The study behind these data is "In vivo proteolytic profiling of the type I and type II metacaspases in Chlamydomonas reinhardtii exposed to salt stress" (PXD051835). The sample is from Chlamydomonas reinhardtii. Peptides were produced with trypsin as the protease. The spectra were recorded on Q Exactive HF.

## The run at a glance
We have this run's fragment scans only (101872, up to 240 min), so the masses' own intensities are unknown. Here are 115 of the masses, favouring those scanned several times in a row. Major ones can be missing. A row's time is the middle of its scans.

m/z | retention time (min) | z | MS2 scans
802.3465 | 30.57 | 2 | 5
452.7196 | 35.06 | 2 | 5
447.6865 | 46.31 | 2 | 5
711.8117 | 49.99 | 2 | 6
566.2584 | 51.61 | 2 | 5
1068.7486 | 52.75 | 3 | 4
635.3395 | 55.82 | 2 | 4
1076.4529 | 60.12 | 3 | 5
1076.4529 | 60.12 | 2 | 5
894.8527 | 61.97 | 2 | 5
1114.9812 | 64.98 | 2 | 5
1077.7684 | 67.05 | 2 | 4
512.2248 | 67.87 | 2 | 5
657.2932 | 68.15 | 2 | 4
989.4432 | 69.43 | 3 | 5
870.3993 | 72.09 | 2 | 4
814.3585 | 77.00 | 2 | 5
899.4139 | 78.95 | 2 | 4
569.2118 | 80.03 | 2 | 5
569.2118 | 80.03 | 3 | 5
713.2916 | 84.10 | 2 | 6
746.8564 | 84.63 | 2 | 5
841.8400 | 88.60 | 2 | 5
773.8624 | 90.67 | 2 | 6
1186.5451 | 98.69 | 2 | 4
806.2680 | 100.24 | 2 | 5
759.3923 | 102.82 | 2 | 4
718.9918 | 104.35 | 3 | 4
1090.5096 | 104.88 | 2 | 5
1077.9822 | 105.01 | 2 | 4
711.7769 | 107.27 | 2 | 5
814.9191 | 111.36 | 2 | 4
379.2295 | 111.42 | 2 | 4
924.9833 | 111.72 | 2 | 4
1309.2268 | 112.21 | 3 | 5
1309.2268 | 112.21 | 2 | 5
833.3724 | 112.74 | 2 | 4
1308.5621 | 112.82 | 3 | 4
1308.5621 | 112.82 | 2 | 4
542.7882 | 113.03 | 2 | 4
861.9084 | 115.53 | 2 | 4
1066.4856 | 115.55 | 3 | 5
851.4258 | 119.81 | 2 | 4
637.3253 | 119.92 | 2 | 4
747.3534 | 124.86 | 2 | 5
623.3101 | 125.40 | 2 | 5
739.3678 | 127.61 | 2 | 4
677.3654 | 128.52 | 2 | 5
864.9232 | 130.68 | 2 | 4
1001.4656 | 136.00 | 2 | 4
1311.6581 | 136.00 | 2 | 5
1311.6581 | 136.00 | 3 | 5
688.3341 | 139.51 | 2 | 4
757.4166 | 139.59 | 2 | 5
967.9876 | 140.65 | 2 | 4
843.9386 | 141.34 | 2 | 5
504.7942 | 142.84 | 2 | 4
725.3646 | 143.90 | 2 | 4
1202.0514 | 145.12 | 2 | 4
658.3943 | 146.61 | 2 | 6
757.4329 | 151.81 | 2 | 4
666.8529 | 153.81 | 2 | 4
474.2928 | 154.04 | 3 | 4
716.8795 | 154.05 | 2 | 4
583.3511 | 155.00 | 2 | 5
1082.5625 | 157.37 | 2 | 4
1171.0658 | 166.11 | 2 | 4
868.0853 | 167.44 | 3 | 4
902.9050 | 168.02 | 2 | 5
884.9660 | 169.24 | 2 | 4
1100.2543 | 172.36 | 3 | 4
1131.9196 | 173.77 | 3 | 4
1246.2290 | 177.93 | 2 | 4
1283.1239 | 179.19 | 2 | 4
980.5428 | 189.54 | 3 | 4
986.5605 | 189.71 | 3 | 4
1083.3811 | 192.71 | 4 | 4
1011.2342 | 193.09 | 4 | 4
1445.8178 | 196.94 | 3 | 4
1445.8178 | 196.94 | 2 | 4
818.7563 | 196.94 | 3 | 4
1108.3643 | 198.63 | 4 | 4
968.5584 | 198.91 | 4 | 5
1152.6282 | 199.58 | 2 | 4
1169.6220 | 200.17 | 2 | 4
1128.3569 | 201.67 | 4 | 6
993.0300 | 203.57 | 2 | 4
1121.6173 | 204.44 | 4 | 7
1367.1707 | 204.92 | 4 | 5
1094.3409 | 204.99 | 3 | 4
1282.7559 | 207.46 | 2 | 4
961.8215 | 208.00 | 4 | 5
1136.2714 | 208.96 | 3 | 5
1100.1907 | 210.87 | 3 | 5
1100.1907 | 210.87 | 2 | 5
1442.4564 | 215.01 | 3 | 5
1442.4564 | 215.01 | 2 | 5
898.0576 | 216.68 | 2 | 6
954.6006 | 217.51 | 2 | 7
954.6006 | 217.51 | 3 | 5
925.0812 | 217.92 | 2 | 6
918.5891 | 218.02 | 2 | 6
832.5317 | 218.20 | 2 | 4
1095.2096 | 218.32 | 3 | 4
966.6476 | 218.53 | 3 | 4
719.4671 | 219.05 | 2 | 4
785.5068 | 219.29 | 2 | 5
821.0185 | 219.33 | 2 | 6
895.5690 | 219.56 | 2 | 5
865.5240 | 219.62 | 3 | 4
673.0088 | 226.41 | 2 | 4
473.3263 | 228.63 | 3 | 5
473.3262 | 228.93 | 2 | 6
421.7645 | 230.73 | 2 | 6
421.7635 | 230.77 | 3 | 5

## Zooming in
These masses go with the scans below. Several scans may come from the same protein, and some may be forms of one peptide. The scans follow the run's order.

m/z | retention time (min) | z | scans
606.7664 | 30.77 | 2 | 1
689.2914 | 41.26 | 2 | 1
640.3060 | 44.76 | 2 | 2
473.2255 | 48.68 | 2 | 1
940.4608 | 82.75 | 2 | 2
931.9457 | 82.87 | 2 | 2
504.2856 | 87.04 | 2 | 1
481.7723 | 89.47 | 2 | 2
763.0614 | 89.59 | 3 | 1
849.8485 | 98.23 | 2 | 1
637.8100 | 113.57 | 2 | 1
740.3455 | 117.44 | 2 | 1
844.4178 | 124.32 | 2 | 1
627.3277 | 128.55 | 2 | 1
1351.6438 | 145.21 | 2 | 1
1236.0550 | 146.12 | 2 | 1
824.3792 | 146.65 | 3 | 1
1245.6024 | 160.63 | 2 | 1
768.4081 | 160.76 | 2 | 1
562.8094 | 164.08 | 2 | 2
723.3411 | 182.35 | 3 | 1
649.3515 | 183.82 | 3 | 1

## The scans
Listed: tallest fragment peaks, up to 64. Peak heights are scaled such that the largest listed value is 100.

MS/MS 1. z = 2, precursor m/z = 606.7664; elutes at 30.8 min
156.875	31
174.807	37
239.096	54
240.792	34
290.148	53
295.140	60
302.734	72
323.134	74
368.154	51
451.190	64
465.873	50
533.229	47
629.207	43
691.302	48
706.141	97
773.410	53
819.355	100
Ranking: {"(-17.03)-QGPGAGASAGADDR": 0.90}
Annotation: 819.355 [y9]; 323.134 [b4]; 451.190 [b6]; 295.140 [a4]; 290.148 [y2]; 691.302 [y7]; 533.229 [y5]

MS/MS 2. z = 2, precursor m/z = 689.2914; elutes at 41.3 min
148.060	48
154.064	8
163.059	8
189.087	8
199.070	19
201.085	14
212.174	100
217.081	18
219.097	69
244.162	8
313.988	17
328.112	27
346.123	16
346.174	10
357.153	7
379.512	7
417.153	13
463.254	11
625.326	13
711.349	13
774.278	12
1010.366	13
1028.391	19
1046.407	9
Ranking: {"DTEAEGGGGAGGSIAE": 0.90}
Annotation: 219.097 [y2]; 148.060 [y1]; 328.112 [b3-H2O]; 199.070 [b2-H2O]; 1028.391 [b13-H2O]; 217.081 [b2]; 346.123 [b3]; 201.085 [y2-H2O]; 417.153 [b4]; 774.278 [b9]; 1046.407 [b13]; 189.087 [a2]

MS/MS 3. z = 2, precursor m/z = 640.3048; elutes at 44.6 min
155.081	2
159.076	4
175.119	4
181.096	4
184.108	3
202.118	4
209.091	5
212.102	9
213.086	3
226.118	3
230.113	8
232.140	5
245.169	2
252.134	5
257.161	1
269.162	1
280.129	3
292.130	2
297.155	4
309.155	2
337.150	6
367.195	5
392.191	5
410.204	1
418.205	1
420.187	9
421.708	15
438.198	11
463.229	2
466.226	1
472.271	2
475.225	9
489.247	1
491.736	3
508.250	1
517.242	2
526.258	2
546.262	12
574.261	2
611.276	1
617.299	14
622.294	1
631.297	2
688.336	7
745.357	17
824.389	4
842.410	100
Ranking: {"(-17.03)-QPAGTPGAAAGGEGR": 0.99}
Annotation: 842.410 [y10]; 745.357 [y9]; 421.708 [y10^2]; 617.299 [y7]; 546.262 [y6]; 438.198 [b5]; 475.225 [y5]; 212.102 [AGT-H2O internal]; 420.187 [b5-H2O]; 230.113 [AGT internal]; 688.336 [y8]; 337.150 [b4]; 252.134 [a3]; 232.140 [y2]; 209.091 [b2]; 159.076 [GT internal]; 175.119 [y1]; 297.155 [PGAA internal]; 181.096 [a2]; 226.118 [PAG internal]; 491.736 [y12-H2O^2]; 280.129 [b3]; 309.155 [y7^2]; 463.229 [y11-H2O^2]; 155.081 [PG internal]; 517.242 [b6-H2O]; 574.261 [b7-H2O]; 631.297 [parent-H2O^2]; 418.205 [y4]; 410.204 [a5]

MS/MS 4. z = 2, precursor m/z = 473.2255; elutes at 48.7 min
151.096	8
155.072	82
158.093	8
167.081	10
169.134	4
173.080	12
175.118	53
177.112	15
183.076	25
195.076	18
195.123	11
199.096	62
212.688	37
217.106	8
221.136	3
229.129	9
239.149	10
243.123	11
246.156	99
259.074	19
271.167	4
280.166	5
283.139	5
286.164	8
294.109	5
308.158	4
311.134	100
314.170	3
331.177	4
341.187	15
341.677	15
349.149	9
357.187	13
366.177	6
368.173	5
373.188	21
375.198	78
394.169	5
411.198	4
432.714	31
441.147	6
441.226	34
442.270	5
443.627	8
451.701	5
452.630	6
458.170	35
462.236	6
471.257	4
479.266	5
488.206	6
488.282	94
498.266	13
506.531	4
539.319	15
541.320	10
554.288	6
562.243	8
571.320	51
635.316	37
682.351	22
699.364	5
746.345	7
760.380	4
Ranking: {"(-17.03)-QAQM(+15.99)LEAR": 0.99}
Annotation: 311.134 [b3]; 246.156 [y2]; 488.282 [y4]; 375.198 [y3]; 175.118 [y1]; 571.320 [y5-CH4SO]; 635.316 [y5]; 458.170 [b4]; 441.226 [parent-CH4SO^2]; 183.076 [b2]; 373.188 [y6-H2O^2]; 357.187 [y3-H2O]; 229.129 [y2-NH3]; 158.093 [y1-NH3]; 746.345 [y6-NH3]; 441.147 [b4-NH3]; 394.169 [b4-CH4SO]; 283.139 [a3]; 294.109 [b3-NH3]; 471.257 [y4-NH3]; 314.170 [LEA internal]

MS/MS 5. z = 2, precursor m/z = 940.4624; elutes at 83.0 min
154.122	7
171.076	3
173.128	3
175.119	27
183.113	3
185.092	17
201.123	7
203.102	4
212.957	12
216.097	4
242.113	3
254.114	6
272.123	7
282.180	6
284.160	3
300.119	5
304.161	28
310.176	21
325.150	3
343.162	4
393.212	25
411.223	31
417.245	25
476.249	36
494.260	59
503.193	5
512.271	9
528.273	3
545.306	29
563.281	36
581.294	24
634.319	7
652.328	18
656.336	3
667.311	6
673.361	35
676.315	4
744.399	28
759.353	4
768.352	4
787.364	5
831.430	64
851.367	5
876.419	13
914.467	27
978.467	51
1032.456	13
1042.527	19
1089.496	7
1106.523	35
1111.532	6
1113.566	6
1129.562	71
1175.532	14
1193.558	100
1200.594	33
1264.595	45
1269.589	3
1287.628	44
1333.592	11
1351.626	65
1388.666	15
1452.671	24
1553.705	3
Ranking: {"QVVTTSASQM(+15.99)SAQQLER": 0.99}
Annotation: 1193.558 [y10]; 1129.562 [y10-CH4SO]; 1351.626 [y12]; 831.430 [y7]; 978.467 [y8]; 1264.595 [y11]; 1287.628 [y12-CH4SO]; 673.361 [y5]; 1106.523 [y9]; 1200.594 [y11-CH4SO]; 411.223 [b4-NH3]; 545.306 [y4]; 744.399 [y6]; 304.161 [y2]; 175.119 [y1]; 914.467 [y8-CH4SO]; 417.245 [y3]; 1452.671 [y13]; 310.176 [b3-NH3]; 1042.527 [y9-CH4SO]; 185.092 [TT-H2O internal]; 1388.666 [y13-CH4SO]; 1032.456 [b10-NH3]; 512.271 [b5-NH3]; 201.123 [VT internal]; 1089.496 [y9-NH3]; 667.311 [y12-H2O^2]; 216.097 [SQ internal]; 768.352 [y14-H2O^2]; 203.102 [TT internal]; 676.315 [y12^2]; 183.113 [VT-H2O internal]; 656.336 [y5-NH3]; 528.273 [y4-NH3]; 173.128 [VT-CO internal]

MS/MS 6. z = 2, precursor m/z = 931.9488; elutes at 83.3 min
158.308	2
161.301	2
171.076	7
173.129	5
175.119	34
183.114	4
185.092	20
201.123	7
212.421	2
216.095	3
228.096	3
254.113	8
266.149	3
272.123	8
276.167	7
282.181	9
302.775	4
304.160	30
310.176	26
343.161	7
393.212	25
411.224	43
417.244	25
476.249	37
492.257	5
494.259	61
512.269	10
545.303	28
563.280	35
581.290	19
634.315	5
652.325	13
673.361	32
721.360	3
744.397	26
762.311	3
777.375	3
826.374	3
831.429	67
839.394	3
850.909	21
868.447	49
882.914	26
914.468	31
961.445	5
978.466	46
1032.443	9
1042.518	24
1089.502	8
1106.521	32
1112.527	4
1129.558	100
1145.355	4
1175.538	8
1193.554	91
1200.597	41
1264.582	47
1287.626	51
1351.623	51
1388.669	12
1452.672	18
Against scan 5, this peptide measures about 17.03 Da lighter. The peaks in common include that scan's y6, y7, y8, y9, y10, y11, y12 and y13.
Ranking: {"(-17.03)-QVVTTSASQM(+15.99)SAQQLER": 0.99}
Annotation: 1129.558 [y10-CH4SO]; 1193.554 [y10]; 831.429 [y7]; 494.259 [b5-H2O]; 1287.626 [y12-CH4SO]; 1351.623 [y12]; 1264.582 [y11]; 978.466 [y8]; 411.224 [b4]; 1200.597 [y11-CH4SO]; 175.119 [y1]; 1106.521 [y9]; 673.361 [y5]; 914.468 [y8-CH4SO]; 304.160 [y2]; 545.303 [y4]; 744.397 [y6]; 310.176 [b3]; 417.244 [y3]; 393.212 [b4-H2O]; 1042.518 [y9-CH4SO]; 581.290 [b6-H2O]; 1452.672 [y13]; 652.325 [b7-H2O]; 1388.669 [y13-CH4SO]; 512.269 [b5]; 282.181 [a3]; 1175.538 [y10-H2O]; 1089.502 [y9-NH3]; 201.123 [VT internal]; 961.445 [y8-NH3]; 173.129 [VT-CO internal]; 183.114 [a2]; 216.095 [SQ internal]

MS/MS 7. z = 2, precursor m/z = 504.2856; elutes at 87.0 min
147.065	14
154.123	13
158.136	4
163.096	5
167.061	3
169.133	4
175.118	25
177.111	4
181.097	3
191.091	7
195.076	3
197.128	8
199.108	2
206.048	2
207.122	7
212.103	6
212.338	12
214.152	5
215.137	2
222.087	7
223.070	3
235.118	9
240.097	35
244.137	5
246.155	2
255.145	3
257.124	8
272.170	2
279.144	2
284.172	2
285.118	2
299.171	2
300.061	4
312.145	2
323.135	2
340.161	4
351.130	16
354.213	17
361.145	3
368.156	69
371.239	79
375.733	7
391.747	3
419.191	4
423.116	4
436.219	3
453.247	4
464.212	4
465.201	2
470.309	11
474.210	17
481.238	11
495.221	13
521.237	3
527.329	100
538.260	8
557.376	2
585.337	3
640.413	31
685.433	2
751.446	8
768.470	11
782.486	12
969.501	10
Ranking: {"(-17.03)-QQQLGVPVR": 0.99}
Annotation: 527.329 [y5]; 371.239 [y3]; 368.156 [b3]; 240.097 [b2]; 640.413 [y6]; 175.118 [y1]; 354.213 [y3-NH3]; 351.130 [b3-NH3]; 768.470 [y7]; 470.309 [y4]; 481.238 [b4]; 197.128 [VP internal]; 538.260 [b5]; 257.124 [QQ internal]; 751.446 [y7-NH3]; 222.087 [b2-H2O]; 212.103 [a2]; 340.161 [a3]; 169.133 [VP-CO internal]; 464.212 [b4-NH3]; 453.247 [a4]; 521.237 [b5-NH3]; 223.070 [b2-NH3]; 299.171 [QLG internal]

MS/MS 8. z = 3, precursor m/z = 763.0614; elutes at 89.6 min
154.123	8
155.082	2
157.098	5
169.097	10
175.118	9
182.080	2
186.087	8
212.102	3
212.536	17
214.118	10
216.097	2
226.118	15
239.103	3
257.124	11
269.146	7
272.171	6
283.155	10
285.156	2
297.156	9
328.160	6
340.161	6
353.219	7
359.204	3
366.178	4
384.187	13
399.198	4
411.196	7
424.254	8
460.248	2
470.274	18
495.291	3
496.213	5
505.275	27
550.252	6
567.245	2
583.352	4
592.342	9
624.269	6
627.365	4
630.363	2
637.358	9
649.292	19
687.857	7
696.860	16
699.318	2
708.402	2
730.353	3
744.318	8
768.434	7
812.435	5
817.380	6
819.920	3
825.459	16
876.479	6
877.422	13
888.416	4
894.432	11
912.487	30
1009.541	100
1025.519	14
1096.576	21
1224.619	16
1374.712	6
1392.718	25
Ranking: {"ANAAANAGPGVPAGASPSGGQLPTPR as its M+1 isotope": 0.95}
Annotation: 1009.541 [y10]; 912.487 [y9]; 505.275 [y10^2]; 1392.718 [y15]; 1096.576 [y11]; 470.274 [y4]; 825.459 [y8]; 696.860 [y15^2]; 1224.619 [y13]; 226.118 [AGP internal]; 384.187 [PAGAS internal]; 877.422 [b11-NH3]; 894.432 [b11]; 257.124 [b3]; 169.097 [PA internal]; 214.118 [AAA internal]; 175.118 [y1]; 297.156 [PAGA internal]; 186.087 [b2]; 687.857 [y15-H2O^2]; 768.434 [y7]; 1374.712 [y15-H2O]; 340.161 [NAGP internal]; 328.160 [b4]; 624.269 [b8-NH3]; 272.171 [y2]; 496.213 [b6-NH3]; 157.098 [GV internal]; 399.198 [b5]; 583.352 [y5]; 212.102 [GPG internal]; 567.245 [b7-NH3]; 155.082 [GP internal]; 216.097 [GAS internal]

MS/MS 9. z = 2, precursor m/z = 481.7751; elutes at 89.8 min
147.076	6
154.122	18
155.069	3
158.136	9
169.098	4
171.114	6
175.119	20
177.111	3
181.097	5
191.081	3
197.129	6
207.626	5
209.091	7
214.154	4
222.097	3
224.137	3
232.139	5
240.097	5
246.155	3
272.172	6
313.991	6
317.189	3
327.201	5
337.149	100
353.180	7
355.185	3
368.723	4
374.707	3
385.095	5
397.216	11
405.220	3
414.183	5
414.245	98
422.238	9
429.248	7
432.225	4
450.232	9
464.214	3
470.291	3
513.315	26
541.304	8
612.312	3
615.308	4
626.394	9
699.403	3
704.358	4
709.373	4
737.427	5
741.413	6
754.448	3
Ranking: {"(-17.03)-QPQLVPAAR": 0.99}
Annotation: 337.149 [b3]; 414.245 [y4]; 513.315 [y5]; 175.119 [y1]; 397.216 [y4-NH3]; 626.394 [y6]; 422.238 [a4]; 450.232 [b4]; 209.091 [b2]; 197.129 [VP internal]; 737.427 [y7-NH3]; 207.626 [y4^2]; 181.097 [a2]; 169.098 [PA internal]; 432.225 [b4-H2O]; 754.448 [y7]; 317.189 [y3]; 191.081 [b2-H2O]; 246.155 [y2]

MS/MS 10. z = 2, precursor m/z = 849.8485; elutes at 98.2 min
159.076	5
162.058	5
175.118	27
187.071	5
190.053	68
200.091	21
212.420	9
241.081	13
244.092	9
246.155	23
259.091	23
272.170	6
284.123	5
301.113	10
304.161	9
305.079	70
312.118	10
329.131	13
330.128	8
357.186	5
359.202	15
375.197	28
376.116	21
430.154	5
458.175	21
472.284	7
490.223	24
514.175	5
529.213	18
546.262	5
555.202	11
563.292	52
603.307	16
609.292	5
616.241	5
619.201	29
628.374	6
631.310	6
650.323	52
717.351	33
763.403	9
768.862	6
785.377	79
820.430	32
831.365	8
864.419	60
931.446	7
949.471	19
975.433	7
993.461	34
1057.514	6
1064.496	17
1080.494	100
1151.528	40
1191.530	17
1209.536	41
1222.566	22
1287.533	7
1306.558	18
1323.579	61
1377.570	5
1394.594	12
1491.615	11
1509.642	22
Ranking: {"(+42.01)-M(+15.99)DANESEFNLDEAR": 0.99}
Annotation: 1080.494 [y9]; 305.079 [b2]; 190.053 [b1]; 1323.579 [y11]; 864.419 [y7]; 1209.536 [y10]; 993.461 [y8]; 717.351 [y6]; 619.201 [b5]; 375.197 [y3]; 175.118 [y1]; 490.223 [y4]; 246.155 [y2]; 1509.642 [y13]; 376.116 [b3]; 1306.558 [y11-NH3]; 1191.530 [y10-H2O]; 603.307 [y5]; 241.081 [b2-CH4SO]; 555.202 [b5-CH4SO]; 301.113 [DAN internal]; 312.118 [b3-CH4SO]; 244.092 [NE internal]; 187.071 [DA internal]; 159.076 [DA-CO internal]; 430.154 [DANE internal]; 162.058 [a1]; 357.186 [y3-H2O]

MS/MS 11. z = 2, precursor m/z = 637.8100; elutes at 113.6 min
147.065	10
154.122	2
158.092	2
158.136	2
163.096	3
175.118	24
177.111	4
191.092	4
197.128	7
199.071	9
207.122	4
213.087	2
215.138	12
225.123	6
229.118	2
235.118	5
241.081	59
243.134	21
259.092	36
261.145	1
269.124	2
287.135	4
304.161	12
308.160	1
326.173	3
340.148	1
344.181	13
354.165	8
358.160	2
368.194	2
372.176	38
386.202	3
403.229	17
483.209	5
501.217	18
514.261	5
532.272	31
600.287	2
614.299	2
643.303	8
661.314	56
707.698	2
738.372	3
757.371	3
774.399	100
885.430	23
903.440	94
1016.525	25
Ranking: {"(+42.01)-SELELEEVER": 0.99}
Annotation: 774.399 [y6]; 903.440 [y7]; 241.081 [b2-H2O]; 661.314 [y5]; 372.176 [b3]; 259.092 [b2]; 532.272 [y4]; 1016.525 [y8]; 175.118 [y1]; 885.430 [y7-H2O]; 243.134 [EL internal]; 501.217 [b4]; 403.229 [y3]; 344.181 [a3]; 215.138 [EL-CO internal]; 304.161 [y2]; 354.165 [b3-H2O]; 643.303 [y5-H2O]; 225.123 [EL-H2O internal]; 483.209 [b4-H2O]; 514.261 [y4-H2O]; 287.135 [y2-NH3]; 757.371 [y6-NH3]; 386.202 [y3-NH3]; 158.092 [y1-NH3]; 229.118 [EV internal]; 358.160 [EEV internal]; 614.299 [b5]; 340.148 [EEV-H2O internal]

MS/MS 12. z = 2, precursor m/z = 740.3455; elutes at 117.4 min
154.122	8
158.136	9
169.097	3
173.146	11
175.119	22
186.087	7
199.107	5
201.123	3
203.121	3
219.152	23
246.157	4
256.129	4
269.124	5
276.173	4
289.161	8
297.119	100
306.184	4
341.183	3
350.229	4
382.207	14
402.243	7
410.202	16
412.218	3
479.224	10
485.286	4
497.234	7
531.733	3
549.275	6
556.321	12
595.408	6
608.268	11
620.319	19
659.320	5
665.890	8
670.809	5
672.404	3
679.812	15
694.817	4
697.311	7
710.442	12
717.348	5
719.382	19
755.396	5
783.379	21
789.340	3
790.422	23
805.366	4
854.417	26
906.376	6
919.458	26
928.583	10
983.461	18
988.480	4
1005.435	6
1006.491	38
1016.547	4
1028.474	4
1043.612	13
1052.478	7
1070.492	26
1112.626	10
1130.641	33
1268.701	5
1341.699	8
Ranking: {"(-17.03)-QGQLSEAYAM(+15.99)LNR": 0.99}
Annotation: 297.119 [b3]; 1006.491 [y9-CH4SO]; 854.417 [y7]; 1070.492 [y9]; 919.458 [y8-CH4SO]; 790.422 [y7-CH4SO]; 175.119 [y1]; 783.379 [y6]; 620.319 [y5]; 719.382 [y6-CH4SO]; 983.461 [y8]; 410.202 [b4]; 382.207 [a4]; 556.321 [y5-CH4SO]; 608.268 [b6-H2O]; 479.224 [b5-H2O]; 289.161 [y2]; 497.234 [b5]; 186.087 [GQ internal]; 697.311 [b7]; 402.243 [y3]; 1052.478 [y9-H2O]; 549.275 [y4]; 269.124 [a3]; 201.123 [LS internal]

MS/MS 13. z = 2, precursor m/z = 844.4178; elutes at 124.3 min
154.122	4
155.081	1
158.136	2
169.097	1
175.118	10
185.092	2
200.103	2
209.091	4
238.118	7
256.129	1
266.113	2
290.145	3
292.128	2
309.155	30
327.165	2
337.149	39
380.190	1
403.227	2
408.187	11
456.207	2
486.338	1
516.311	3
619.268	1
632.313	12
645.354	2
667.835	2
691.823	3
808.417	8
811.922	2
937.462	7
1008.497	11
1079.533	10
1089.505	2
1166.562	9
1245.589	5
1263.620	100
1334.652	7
Ranking: {"QPGAAPSAAEYELIDR": 0.99}
Annotation: 1263.620 [y11]; 337.149 [b4-NH3]; 632.313 [y11^2]; 1008.497 [y8]; 408.187 [b5-NH3]; 175.118 [y1]; 1079.533 [y9]; 1166.562 [y10]; 808.417 [y6]; 238.118 [APS-H2O internal]; 937.462 [y7]; 1334.652 [y12]; 209.091 [b2-NH3]; 516.311 [y4]; 290.145 [y2]; 185.092 [PS internal]; 266.113 [b3-NH3]; 645.354 [y5]; 403.227 [y3]; 327.165 [AAPS internal]; 456.207 [PSAAE internal]; 667.835 [y12^2]; 200.103 [GAA internal]; 256.129 [APS internal]; 155.081 [PG internal]; 169.097 [AP internal]; 619.268 [PSAAEY internal]

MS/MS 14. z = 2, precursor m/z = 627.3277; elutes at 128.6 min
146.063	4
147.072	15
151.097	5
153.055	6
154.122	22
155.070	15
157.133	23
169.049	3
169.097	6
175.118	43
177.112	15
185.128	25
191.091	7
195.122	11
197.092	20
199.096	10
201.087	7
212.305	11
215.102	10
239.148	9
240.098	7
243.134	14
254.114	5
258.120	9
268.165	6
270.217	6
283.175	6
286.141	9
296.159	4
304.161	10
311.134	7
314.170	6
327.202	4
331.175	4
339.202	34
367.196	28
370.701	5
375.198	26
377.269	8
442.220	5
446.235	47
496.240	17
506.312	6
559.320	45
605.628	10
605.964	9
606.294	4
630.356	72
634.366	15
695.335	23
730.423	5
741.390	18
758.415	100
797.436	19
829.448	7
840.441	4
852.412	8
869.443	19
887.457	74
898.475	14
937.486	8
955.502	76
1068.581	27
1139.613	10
Ranking: {"(-17.03)-QAALEQALAAER": 0.99}
Annotation: 758.415 [y7]; 887.457 [y8]; 630.356 [y6]; 446.235 [y4]; 559.320 [y5]; 175.118 [y1]; 339.202 [a4]; 367.196 [b4]; 375.198 [y3]; 185.128 [AL internal]; 157.133 [AL-CO internal]; 695.335 [b7]; 869.443 [y8-H2O]; 741.390 [y7-NH3]; 496.240 [b5]; 243.134 [LE internal]; 304.161 [y2]; 201.087 [AE internal]; 314.170 [ALE internal]; 254.114 [b3]; 327.202 [ALAA internal]; 606.294 [b6-H2O]; 296.159 [ALE-H2O internal]

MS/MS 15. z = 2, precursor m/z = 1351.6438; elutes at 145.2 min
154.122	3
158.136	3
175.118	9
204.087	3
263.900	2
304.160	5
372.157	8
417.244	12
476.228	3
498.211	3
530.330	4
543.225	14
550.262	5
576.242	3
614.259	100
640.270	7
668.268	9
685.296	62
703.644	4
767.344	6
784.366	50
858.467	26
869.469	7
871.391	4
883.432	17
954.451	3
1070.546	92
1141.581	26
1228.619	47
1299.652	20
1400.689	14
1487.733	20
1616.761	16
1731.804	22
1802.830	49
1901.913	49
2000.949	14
Ranking: {"QLM(+15.99)GNAAVVADESTASAPDAQEILER": 0.99}
Annotation: 614.259 [b6-NH3]; 1070.546 [y9]; 685.296 [b7-NH3]; 784.366 [b8-NH3]; 1901.913 [y18]; 1802.830 [y17]; 1228.619 [y11]; 1141.581 [y10]; 858.467 [y7]; 1731.804 [y16]; 1487.733 [y14]; 1299.652 [y12]; 883.432 [b9-NH3]; 1616.761 [y15]; 543.225 [b5-NH3]; 2000.949 [y19]; 1400.689 [y13]; 417.244 [y3]; 175.118 [y1]; 372.157 [b3-NH3]; 304.160 [y2]; 530.330 [y4]

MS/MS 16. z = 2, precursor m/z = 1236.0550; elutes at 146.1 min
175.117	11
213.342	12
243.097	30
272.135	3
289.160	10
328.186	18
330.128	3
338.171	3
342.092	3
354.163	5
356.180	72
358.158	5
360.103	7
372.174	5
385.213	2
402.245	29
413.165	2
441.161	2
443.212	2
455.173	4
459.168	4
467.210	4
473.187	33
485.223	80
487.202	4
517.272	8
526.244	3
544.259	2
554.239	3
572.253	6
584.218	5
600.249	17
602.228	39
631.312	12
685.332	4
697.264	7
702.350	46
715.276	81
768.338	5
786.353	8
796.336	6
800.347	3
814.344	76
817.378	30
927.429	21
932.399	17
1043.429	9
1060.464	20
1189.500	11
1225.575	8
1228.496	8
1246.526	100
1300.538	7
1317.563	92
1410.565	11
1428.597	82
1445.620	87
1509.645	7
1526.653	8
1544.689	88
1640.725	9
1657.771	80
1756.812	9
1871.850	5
Ranking: {"(+42.01)-AELEDDVLVQAGEQDDANDLNR": 0.99}
Annotation: 1246.526 [y11]; 1317.563 [y12]; 1544.689 [y14]; 1445.620 [y13]; 1428.597 [y13-NH3]; 715.276 [b6]; 1657.771 [y15]; 485.223 [b4]; 814.344 [b7]; 356.180 [b3]; 702.350 [y6]; 473.187 [LEDD internal]; 243.097 [b2]; 817.378 [y7]; 402.245 [y3]; 927.429 [b8]; 1060.464 [y9]; 328.186 [a3]; 932.399 [y8]; 600.249 [b5]; 631.312 [y5]; 175.117 [y1]; 1189.500 [y10]; 289.160 [y2]; 1043.429 [y9-NH3]; 786.353 [a7]; 517.272 [y4]; 360.103 [EDD internal]; 697.264 [b6-H2O]; 1300.538 [y12-NH3]; 796.336 [b7-H2O]; 572.253 [a5]; 1871.850 [y17]; 358.158 [LED internal]; 372.174 [ELE internal]; 354.163 [ELE-H2O internal]; 467.210 [b4-H2O]; 459.168 [EDDV internal]; 487.202 [ELED internal]; 272.135 [y2-NH3]; 800.347 [y7-NH3]; 342.092 [EDD-H2O internal]; 338.171 [b3-H2O]; 330.128 [DDV internal]; 443.212 [DDVL internal]

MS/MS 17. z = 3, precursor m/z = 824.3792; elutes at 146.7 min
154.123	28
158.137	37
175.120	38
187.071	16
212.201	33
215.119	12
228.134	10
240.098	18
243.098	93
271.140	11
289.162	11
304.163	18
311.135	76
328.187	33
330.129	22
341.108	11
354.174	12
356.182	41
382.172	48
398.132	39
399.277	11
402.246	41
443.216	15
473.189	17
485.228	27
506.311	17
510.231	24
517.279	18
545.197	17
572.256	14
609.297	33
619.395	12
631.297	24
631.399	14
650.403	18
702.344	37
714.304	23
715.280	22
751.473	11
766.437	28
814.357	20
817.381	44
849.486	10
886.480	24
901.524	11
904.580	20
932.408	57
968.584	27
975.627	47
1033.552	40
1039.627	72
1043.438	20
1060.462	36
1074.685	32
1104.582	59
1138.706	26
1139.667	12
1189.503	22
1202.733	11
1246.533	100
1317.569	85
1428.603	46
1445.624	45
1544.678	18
Same neutral mass as scan 16, in a different charge state. Shared peaks include scan 16's y7, y8, y9, y10, y11, y12, y13 and y14.
Ranking: {"(+42.01)-AELEDDVLVQAGEQDDANDLNR": 0.99}
Annotation: 1246.533 [y11]; 243.098 [b2]; 1317.569 [y12]; 932.408 [y8]; 1428.603 [y13-NH3]; 1445.624 [y13]; 817.381 [y7]; 356.182 [b3]; 402.246 [y3]; 175.120 [y1]; 702.344 [y6]; 1060.462 [y9]; 328.187 [a3]; 485.228 [b4]; 714.304 [y13-H2O^2]; 715.280 [b6]; 1189.503 [y10]; 330.129 [DDV internal]; 814.357 [b7]; 1043.438 [y9-NH3]; 517.279 [y4]; 1544.678 [y14]; 473.189 [LEDD internal]; 187.071 [GE internal]; 443.216 [DDVL internal]; 289.162 [y2]; 228.134 [VQ internal]

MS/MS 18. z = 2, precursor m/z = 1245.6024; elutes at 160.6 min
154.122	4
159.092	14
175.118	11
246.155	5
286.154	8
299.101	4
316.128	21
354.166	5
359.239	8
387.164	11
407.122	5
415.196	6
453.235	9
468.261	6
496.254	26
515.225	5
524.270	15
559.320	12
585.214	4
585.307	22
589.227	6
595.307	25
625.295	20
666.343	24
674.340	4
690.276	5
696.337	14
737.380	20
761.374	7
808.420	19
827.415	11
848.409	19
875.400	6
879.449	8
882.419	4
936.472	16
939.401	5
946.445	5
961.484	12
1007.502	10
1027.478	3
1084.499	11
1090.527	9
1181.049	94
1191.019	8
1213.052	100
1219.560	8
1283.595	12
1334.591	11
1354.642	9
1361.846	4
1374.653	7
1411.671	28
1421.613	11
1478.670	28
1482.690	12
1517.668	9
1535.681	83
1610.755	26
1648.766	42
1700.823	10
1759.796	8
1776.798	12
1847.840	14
Ranking: {"QVVWEAQLGGSDEELSSDAELAR as its M+1 isotope": 0.95, "Q(+0.98)VVWEAQLGGSDEELSSDAELAR": 0.05}
A deamidated peptide is hard to tell from a heavier isotope of the unmodified one.
Annotation under the best match: 1181.049 [y22^2]; 1535.681 [y15]; 1648.766 [y16]; 1478.670 [y14]; 496.254 [b4-NH3]; 316.128 [WE internal]; 625.295 [b5-NH3]; 848.409 [y8]; 936.472 [b8-H2O]; 1847.840 [y18]; 159.092 [Imm-W]; 696.337 [b6-NH3]; 559.320 [y5]; 1776.798 [y17]; 961.484 [y9]; 387.164 [WEA internal]; 1334.591 [y12]; 1421.613 [y13]; 175.118 [y1]; 1517.668 [y15-H2O]; 1090.527 [y10]; 1759.796 [y17-NH3]; 1219.560 [y11]; 286.154 [VW internal]; 359.239 [y3]; 761.374 [y7]; 415.196 [VWE internal]; 246.155 [y2]; 674.340 [y6]

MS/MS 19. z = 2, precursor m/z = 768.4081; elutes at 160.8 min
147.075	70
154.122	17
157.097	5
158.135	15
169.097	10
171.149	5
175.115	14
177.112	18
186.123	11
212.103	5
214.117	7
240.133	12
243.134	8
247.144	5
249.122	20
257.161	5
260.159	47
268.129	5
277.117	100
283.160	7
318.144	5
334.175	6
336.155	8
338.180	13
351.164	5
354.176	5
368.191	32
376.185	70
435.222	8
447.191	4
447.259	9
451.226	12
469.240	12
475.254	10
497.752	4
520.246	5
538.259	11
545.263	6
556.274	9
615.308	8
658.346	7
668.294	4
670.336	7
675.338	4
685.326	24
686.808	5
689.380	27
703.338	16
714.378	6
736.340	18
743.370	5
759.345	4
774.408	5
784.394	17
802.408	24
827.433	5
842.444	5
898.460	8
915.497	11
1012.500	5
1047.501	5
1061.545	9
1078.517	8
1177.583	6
Ranking: {"FEVVPAAQTSFVLQ": 0.99}
Annotation: 277.117 [b2]; 147.075 [y1]; 376.185 [b3]; 260.159 [y2]; 368.191 [PAAQ internal]; 249.122 [a2]; 240.133 [PAA internal]; 469.240 [PAAQT internal]; 475.254 [b4]; 169.097 [PA internal]; 447.259 [a4]; 556.274 [PAAQTS internal]; 336.155 [TSF internal]; 435.222 [TSFV internal]; 243.134 [y2-NH3]; 334.175 [SFV internal]; 1177.583 [b11]; 714.378 [b7]; 318.144 [TSF-H2O internal]; 247.144 [FV internal]; 842.444 [b8]; 1012.500 [b10-H2O]

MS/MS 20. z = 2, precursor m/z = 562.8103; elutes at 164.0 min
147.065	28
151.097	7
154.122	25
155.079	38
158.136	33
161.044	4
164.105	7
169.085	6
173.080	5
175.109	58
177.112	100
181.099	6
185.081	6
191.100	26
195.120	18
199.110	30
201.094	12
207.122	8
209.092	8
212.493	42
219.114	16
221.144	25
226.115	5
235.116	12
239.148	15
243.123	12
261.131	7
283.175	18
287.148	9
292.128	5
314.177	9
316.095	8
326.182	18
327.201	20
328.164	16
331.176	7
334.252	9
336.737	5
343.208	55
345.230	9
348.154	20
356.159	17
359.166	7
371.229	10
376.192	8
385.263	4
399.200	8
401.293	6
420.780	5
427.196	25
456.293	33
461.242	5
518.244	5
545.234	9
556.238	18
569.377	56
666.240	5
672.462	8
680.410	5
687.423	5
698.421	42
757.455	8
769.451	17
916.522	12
Ranking: {"(-17.03)-QPFAELLPAR": 0.99}
Annotation: 569.377 [y5]; 343.208 [y3]; 698.421 [y6]; 456.293 [y4]; 427.196 [b4]; 348.154 [FAE internal]; 326.182 [y3-NH3]; 556.238 [b5]; 356.159 [b3]; 769.451 [y7]; 328.164 [a3]; 916.522 [y8]; 209.092 [b2]; 399.200 [a4]; 181.099 [a2]; 680.410 [y6-H2O]; 461.242 [FAEL internal]

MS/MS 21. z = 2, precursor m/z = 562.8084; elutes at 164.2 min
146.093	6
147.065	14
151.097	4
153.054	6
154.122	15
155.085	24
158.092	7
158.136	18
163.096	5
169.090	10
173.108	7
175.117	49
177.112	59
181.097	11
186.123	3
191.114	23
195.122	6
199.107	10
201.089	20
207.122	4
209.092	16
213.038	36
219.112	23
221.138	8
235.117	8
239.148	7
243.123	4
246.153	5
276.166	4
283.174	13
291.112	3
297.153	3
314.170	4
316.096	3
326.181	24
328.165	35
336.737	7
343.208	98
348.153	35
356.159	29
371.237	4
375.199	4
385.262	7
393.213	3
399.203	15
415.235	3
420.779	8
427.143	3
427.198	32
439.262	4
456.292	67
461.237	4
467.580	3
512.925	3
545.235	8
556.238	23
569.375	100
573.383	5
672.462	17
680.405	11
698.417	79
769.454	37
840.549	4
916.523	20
Same precursor as scan 20 and at about the same time. Shared peaks include that scan's b4, b5, y3, y4, y5, y6, y7 and y8.
Ranking: {"(-17.03)-QPFAELLPAR": 0.99}
Annotation: 569.375 [y5]; 343.208 [y3]; 698.417 [y6]; 456.292 [y4]; 175.117 [y1]; 769.454 [y7]; 328.165 [a3]; 348.153 [FAE internal]; 427.198 [b4]; 356.159 [b3]; 326.181 [y3-NH3]; 556.238 [b5]; 219.112 [FA internal]; 916.523 [y8]; 209.092 [b2]; 399.203 [a4]; 181.097 [a2]; 680.405 [y6-H2O]; 158.092 [y1-NH3]; 246.153 [y2]; 314.170 [AEL internal]; 439.262 [y4-NH3]; 461.237 [FAEL internal]

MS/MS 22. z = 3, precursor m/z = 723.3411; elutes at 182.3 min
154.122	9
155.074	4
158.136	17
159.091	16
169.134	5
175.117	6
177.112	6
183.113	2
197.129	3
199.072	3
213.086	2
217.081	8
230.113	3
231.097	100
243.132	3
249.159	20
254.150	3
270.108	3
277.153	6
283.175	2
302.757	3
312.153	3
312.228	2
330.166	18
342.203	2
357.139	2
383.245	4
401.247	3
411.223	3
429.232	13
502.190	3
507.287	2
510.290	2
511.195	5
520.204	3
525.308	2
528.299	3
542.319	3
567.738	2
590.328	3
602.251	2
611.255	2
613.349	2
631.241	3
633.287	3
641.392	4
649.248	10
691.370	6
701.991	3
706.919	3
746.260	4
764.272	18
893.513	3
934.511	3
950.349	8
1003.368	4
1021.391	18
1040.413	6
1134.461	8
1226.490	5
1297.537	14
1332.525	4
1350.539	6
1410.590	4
Ranking: {"YLPDGSYEDWAISELVVPD": 0.99}
Annotation: 231.097 [y2]; 249.159 [a2]; 330.166 [y3]; 159.091 [Imm-W]; 1297.537 [b11]; 429.232 [y4]; 649.248 [PDGSYE internal]; 217.081 [SE internal]; 1040.413 [b9]; 277.153 [b2]; 1226.490 [b10]; 169.134 [VP-CO internal]; 312.153 [y3-H2O]; 270.108 [PDG internal]; 411.223 [y4-H2O]; 197.129 [VP internal]; 243.132 [EL internal]; 502.190 [EDWA internal]; 542.319 [y5]; 633.287 [b6]; 199.072 [SE-H2O internal]; 520.204 [PDGSY internal]; 342.203 [ELV internal]; 213.086 [y2-H2O]; 312.228 [LVV internal]; 357.139 [PDGS internal]

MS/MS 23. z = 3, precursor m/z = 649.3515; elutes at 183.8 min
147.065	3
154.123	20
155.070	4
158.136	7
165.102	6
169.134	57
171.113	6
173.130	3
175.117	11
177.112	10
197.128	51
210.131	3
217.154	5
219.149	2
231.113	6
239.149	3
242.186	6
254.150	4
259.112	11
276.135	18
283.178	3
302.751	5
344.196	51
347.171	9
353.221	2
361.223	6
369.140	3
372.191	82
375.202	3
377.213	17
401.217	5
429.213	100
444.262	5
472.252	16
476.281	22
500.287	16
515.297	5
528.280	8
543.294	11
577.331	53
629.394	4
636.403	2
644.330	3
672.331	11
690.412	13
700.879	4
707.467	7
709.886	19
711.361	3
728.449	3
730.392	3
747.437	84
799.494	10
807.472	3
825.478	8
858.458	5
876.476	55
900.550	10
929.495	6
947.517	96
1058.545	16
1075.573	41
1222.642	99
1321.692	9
Ranking: {"(-17.03)-QFIGVPVFQAEGLTVTTR": 0.99}
Annotation: 429.213 [b4]; 1222.642 [y11]; 947.517 [y9]; 747.437 [y7]; 372.191 [b3]; 169.134 [VP-CO internal]; 876.476 [y8]; 577.331 [y5]; 344.196 [a3]; 197.128 [VP internal]; 1075.573 [y10]; 476.281 [y4]; 709.886 [y13^2]; 276.135 [FQ internal]; 377.213 [y3]; 500.287 [a5]; 1058.545 [y10-NH3]; 472.252 [PVFQ internal]; 690.412 [y6]; 543.294 [PVFQA internal]; 175.117 [y1]; 672.331 [PVFQAE internal]; 347.171 [FQA internal]; 528.280 [b5]; 231.113 [a2]; 929.495 [y9-H2O]; 171.113 [IG internal]; 401.217 [a4]; 858.458 [y8-H2O]; 254.150 [GVP internal]; 700.879 [y13-H2O^2]; 375.202 [VFQ internal]

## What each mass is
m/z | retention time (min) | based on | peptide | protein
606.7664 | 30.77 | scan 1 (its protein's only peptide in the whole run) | (-17.03)-QGPGAGASAGADDR | Uncharacterized protein (A0A2K3DJT7) (rests on one peptide)
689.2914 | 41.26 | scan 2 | DTEAEGGGGAGGSIAE | Uncharacterized protein (A0A2K3DDH8)
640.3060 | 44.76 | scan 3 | (-17.03)-QPAGTPGAAAGGEGR | Uncharacterized protein (A0A2K3DDH8)
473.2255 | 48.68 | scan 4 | (-17.03)-QAQM(+15.99)LEAR | starch synthase (A0A2K3DPQ2)
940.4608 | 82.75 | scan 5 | QVVTTSASQM(+15.99)SAQQLER | starch synthase (A0A2K3DPQ2)
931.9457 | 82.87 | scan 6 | (-17.03)-QVVTTSASQM(+15.99)SAQQLER | starch synthase (A0A2K3DPQ2)
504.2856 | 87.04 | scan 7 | (-17.03)-QQQLGVPVR | D-ribulose kinase (A8I252)
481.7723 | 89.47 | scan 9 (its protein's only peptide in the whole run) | (-17.03)-QPQLVPAAR | TsaA-like domain-containing protein (A0A2K3CXE9) (rests on one peptide)
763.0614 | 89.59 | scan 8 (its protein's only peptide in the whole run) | ANAAANAGPGVPAGASPSGGQLPTPR as its M+1 isotope | SM/Sec1-family protein (A0A2K3DK28) (rests on one peptide)
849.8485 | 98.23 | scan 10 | (+42.01)-M(+15.99)DANESEFNLDEAR | Uncharacterized protein (A0A2K3DDH8)
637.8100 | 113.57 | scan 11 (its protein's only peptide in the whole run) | (+42.01)-SELELEEVER | ER membrane protein complex subunit 2 (A0A2K3D0B1) (rests on one peptide)
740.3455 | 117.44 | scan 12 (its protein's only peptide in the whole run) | (-17.03)-QGQLSEAYAM(+15.99)LNR | Pentacotripeptide-repeat region of PRORP domain-containing protein (A0A2K3E6H0) (rests on one peptide)
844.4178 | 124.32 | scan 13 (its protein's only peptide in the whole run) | QPGAAPSAAEYELIDR | SM/Sec1-family protein (A0A2K3DK28) (rests on one peptide)
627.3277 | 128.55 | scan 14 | (-17.03)-QAALEQALAAER | Uncharacterized protein (A0A2K3DDH8)
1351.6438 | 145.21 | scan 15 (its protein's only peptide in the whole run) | QLM(+15.99)GNAAVVADESTASAPDAQEILER | Protein phosphatase (A0A2K3DMB9) (rests on one peptide)
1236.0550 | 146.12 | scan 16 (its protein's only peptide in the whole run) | (+42.01)-AELEDDVLVQAGEQDDANDLNR | TFIIS N-terminal domain-containing protein (A0A2K3DAI6) (rests on one peptide)
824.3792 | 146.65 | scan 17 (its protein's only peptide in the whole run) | (+42.01)-AELEDDVLVQAGEQDDANDLNR | TFIIS N-terminal domain-containing protein (A0A2K3DAI6) (rests on one peptide)
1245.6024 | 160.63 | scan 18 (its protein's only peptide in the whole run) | QVVWEAQLGGSDEELSSDAELAR as its M+1 isotope | Uncharacterized protein (A0A2K3D540) (rests on one peptide)
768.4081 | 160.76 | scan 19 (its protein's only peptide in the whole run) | FEVVPAAQTSFVLQ | Thioredoxin domain-containing protein (A0A2K3D0R0) (rests on one peptide)
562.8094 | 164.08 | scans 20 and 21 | (-17.03)-QPFAELLPAR | D-ribulose kinase (A8I252)
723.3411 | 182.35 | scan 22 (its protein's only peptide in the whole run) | YLPDGSYEDWAISELVVPD | Uncharacterized protein (A0A2K3E4T4) (rests on one peptide)
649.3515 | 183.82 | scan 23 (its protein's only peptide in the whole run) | (-17.03)-QFIGVPVFQAEGLTVTTR | Uncharacterized protein (A0A2K3CYB4) (rests on one peptide)

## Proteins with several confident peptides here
- Scans 2, 3, 10 and 14: 4 peptides of Uncharacterized protein (CHLRE_09g391100v5, A0A2K3DDH8). These scans cover residues 1-14, 292-303, 386-400 and 502-517 of its 517 residues.
- Scans 4, 5 and 6: 2 peptides of starch synthase (CHLRE_06g282000v5, A0A2K3DPQ2). These scans cover residues 79-95 and 267-274 of its 1255 residues.
- Scans 7, 20 and 21: 2 peptides of D-ribulose kinase (CHLRE_02g098150v5, A8I252). These scans cover residues 232-241 and 441-449 of its 485 residues.
- Scans 8 and 13: 2 peptides of SM/Sec1-family protein (CHLRE_07g333950v5, A0A2K3DK28). These scans cover residues 155-170 and 553-578 of its 626 residues.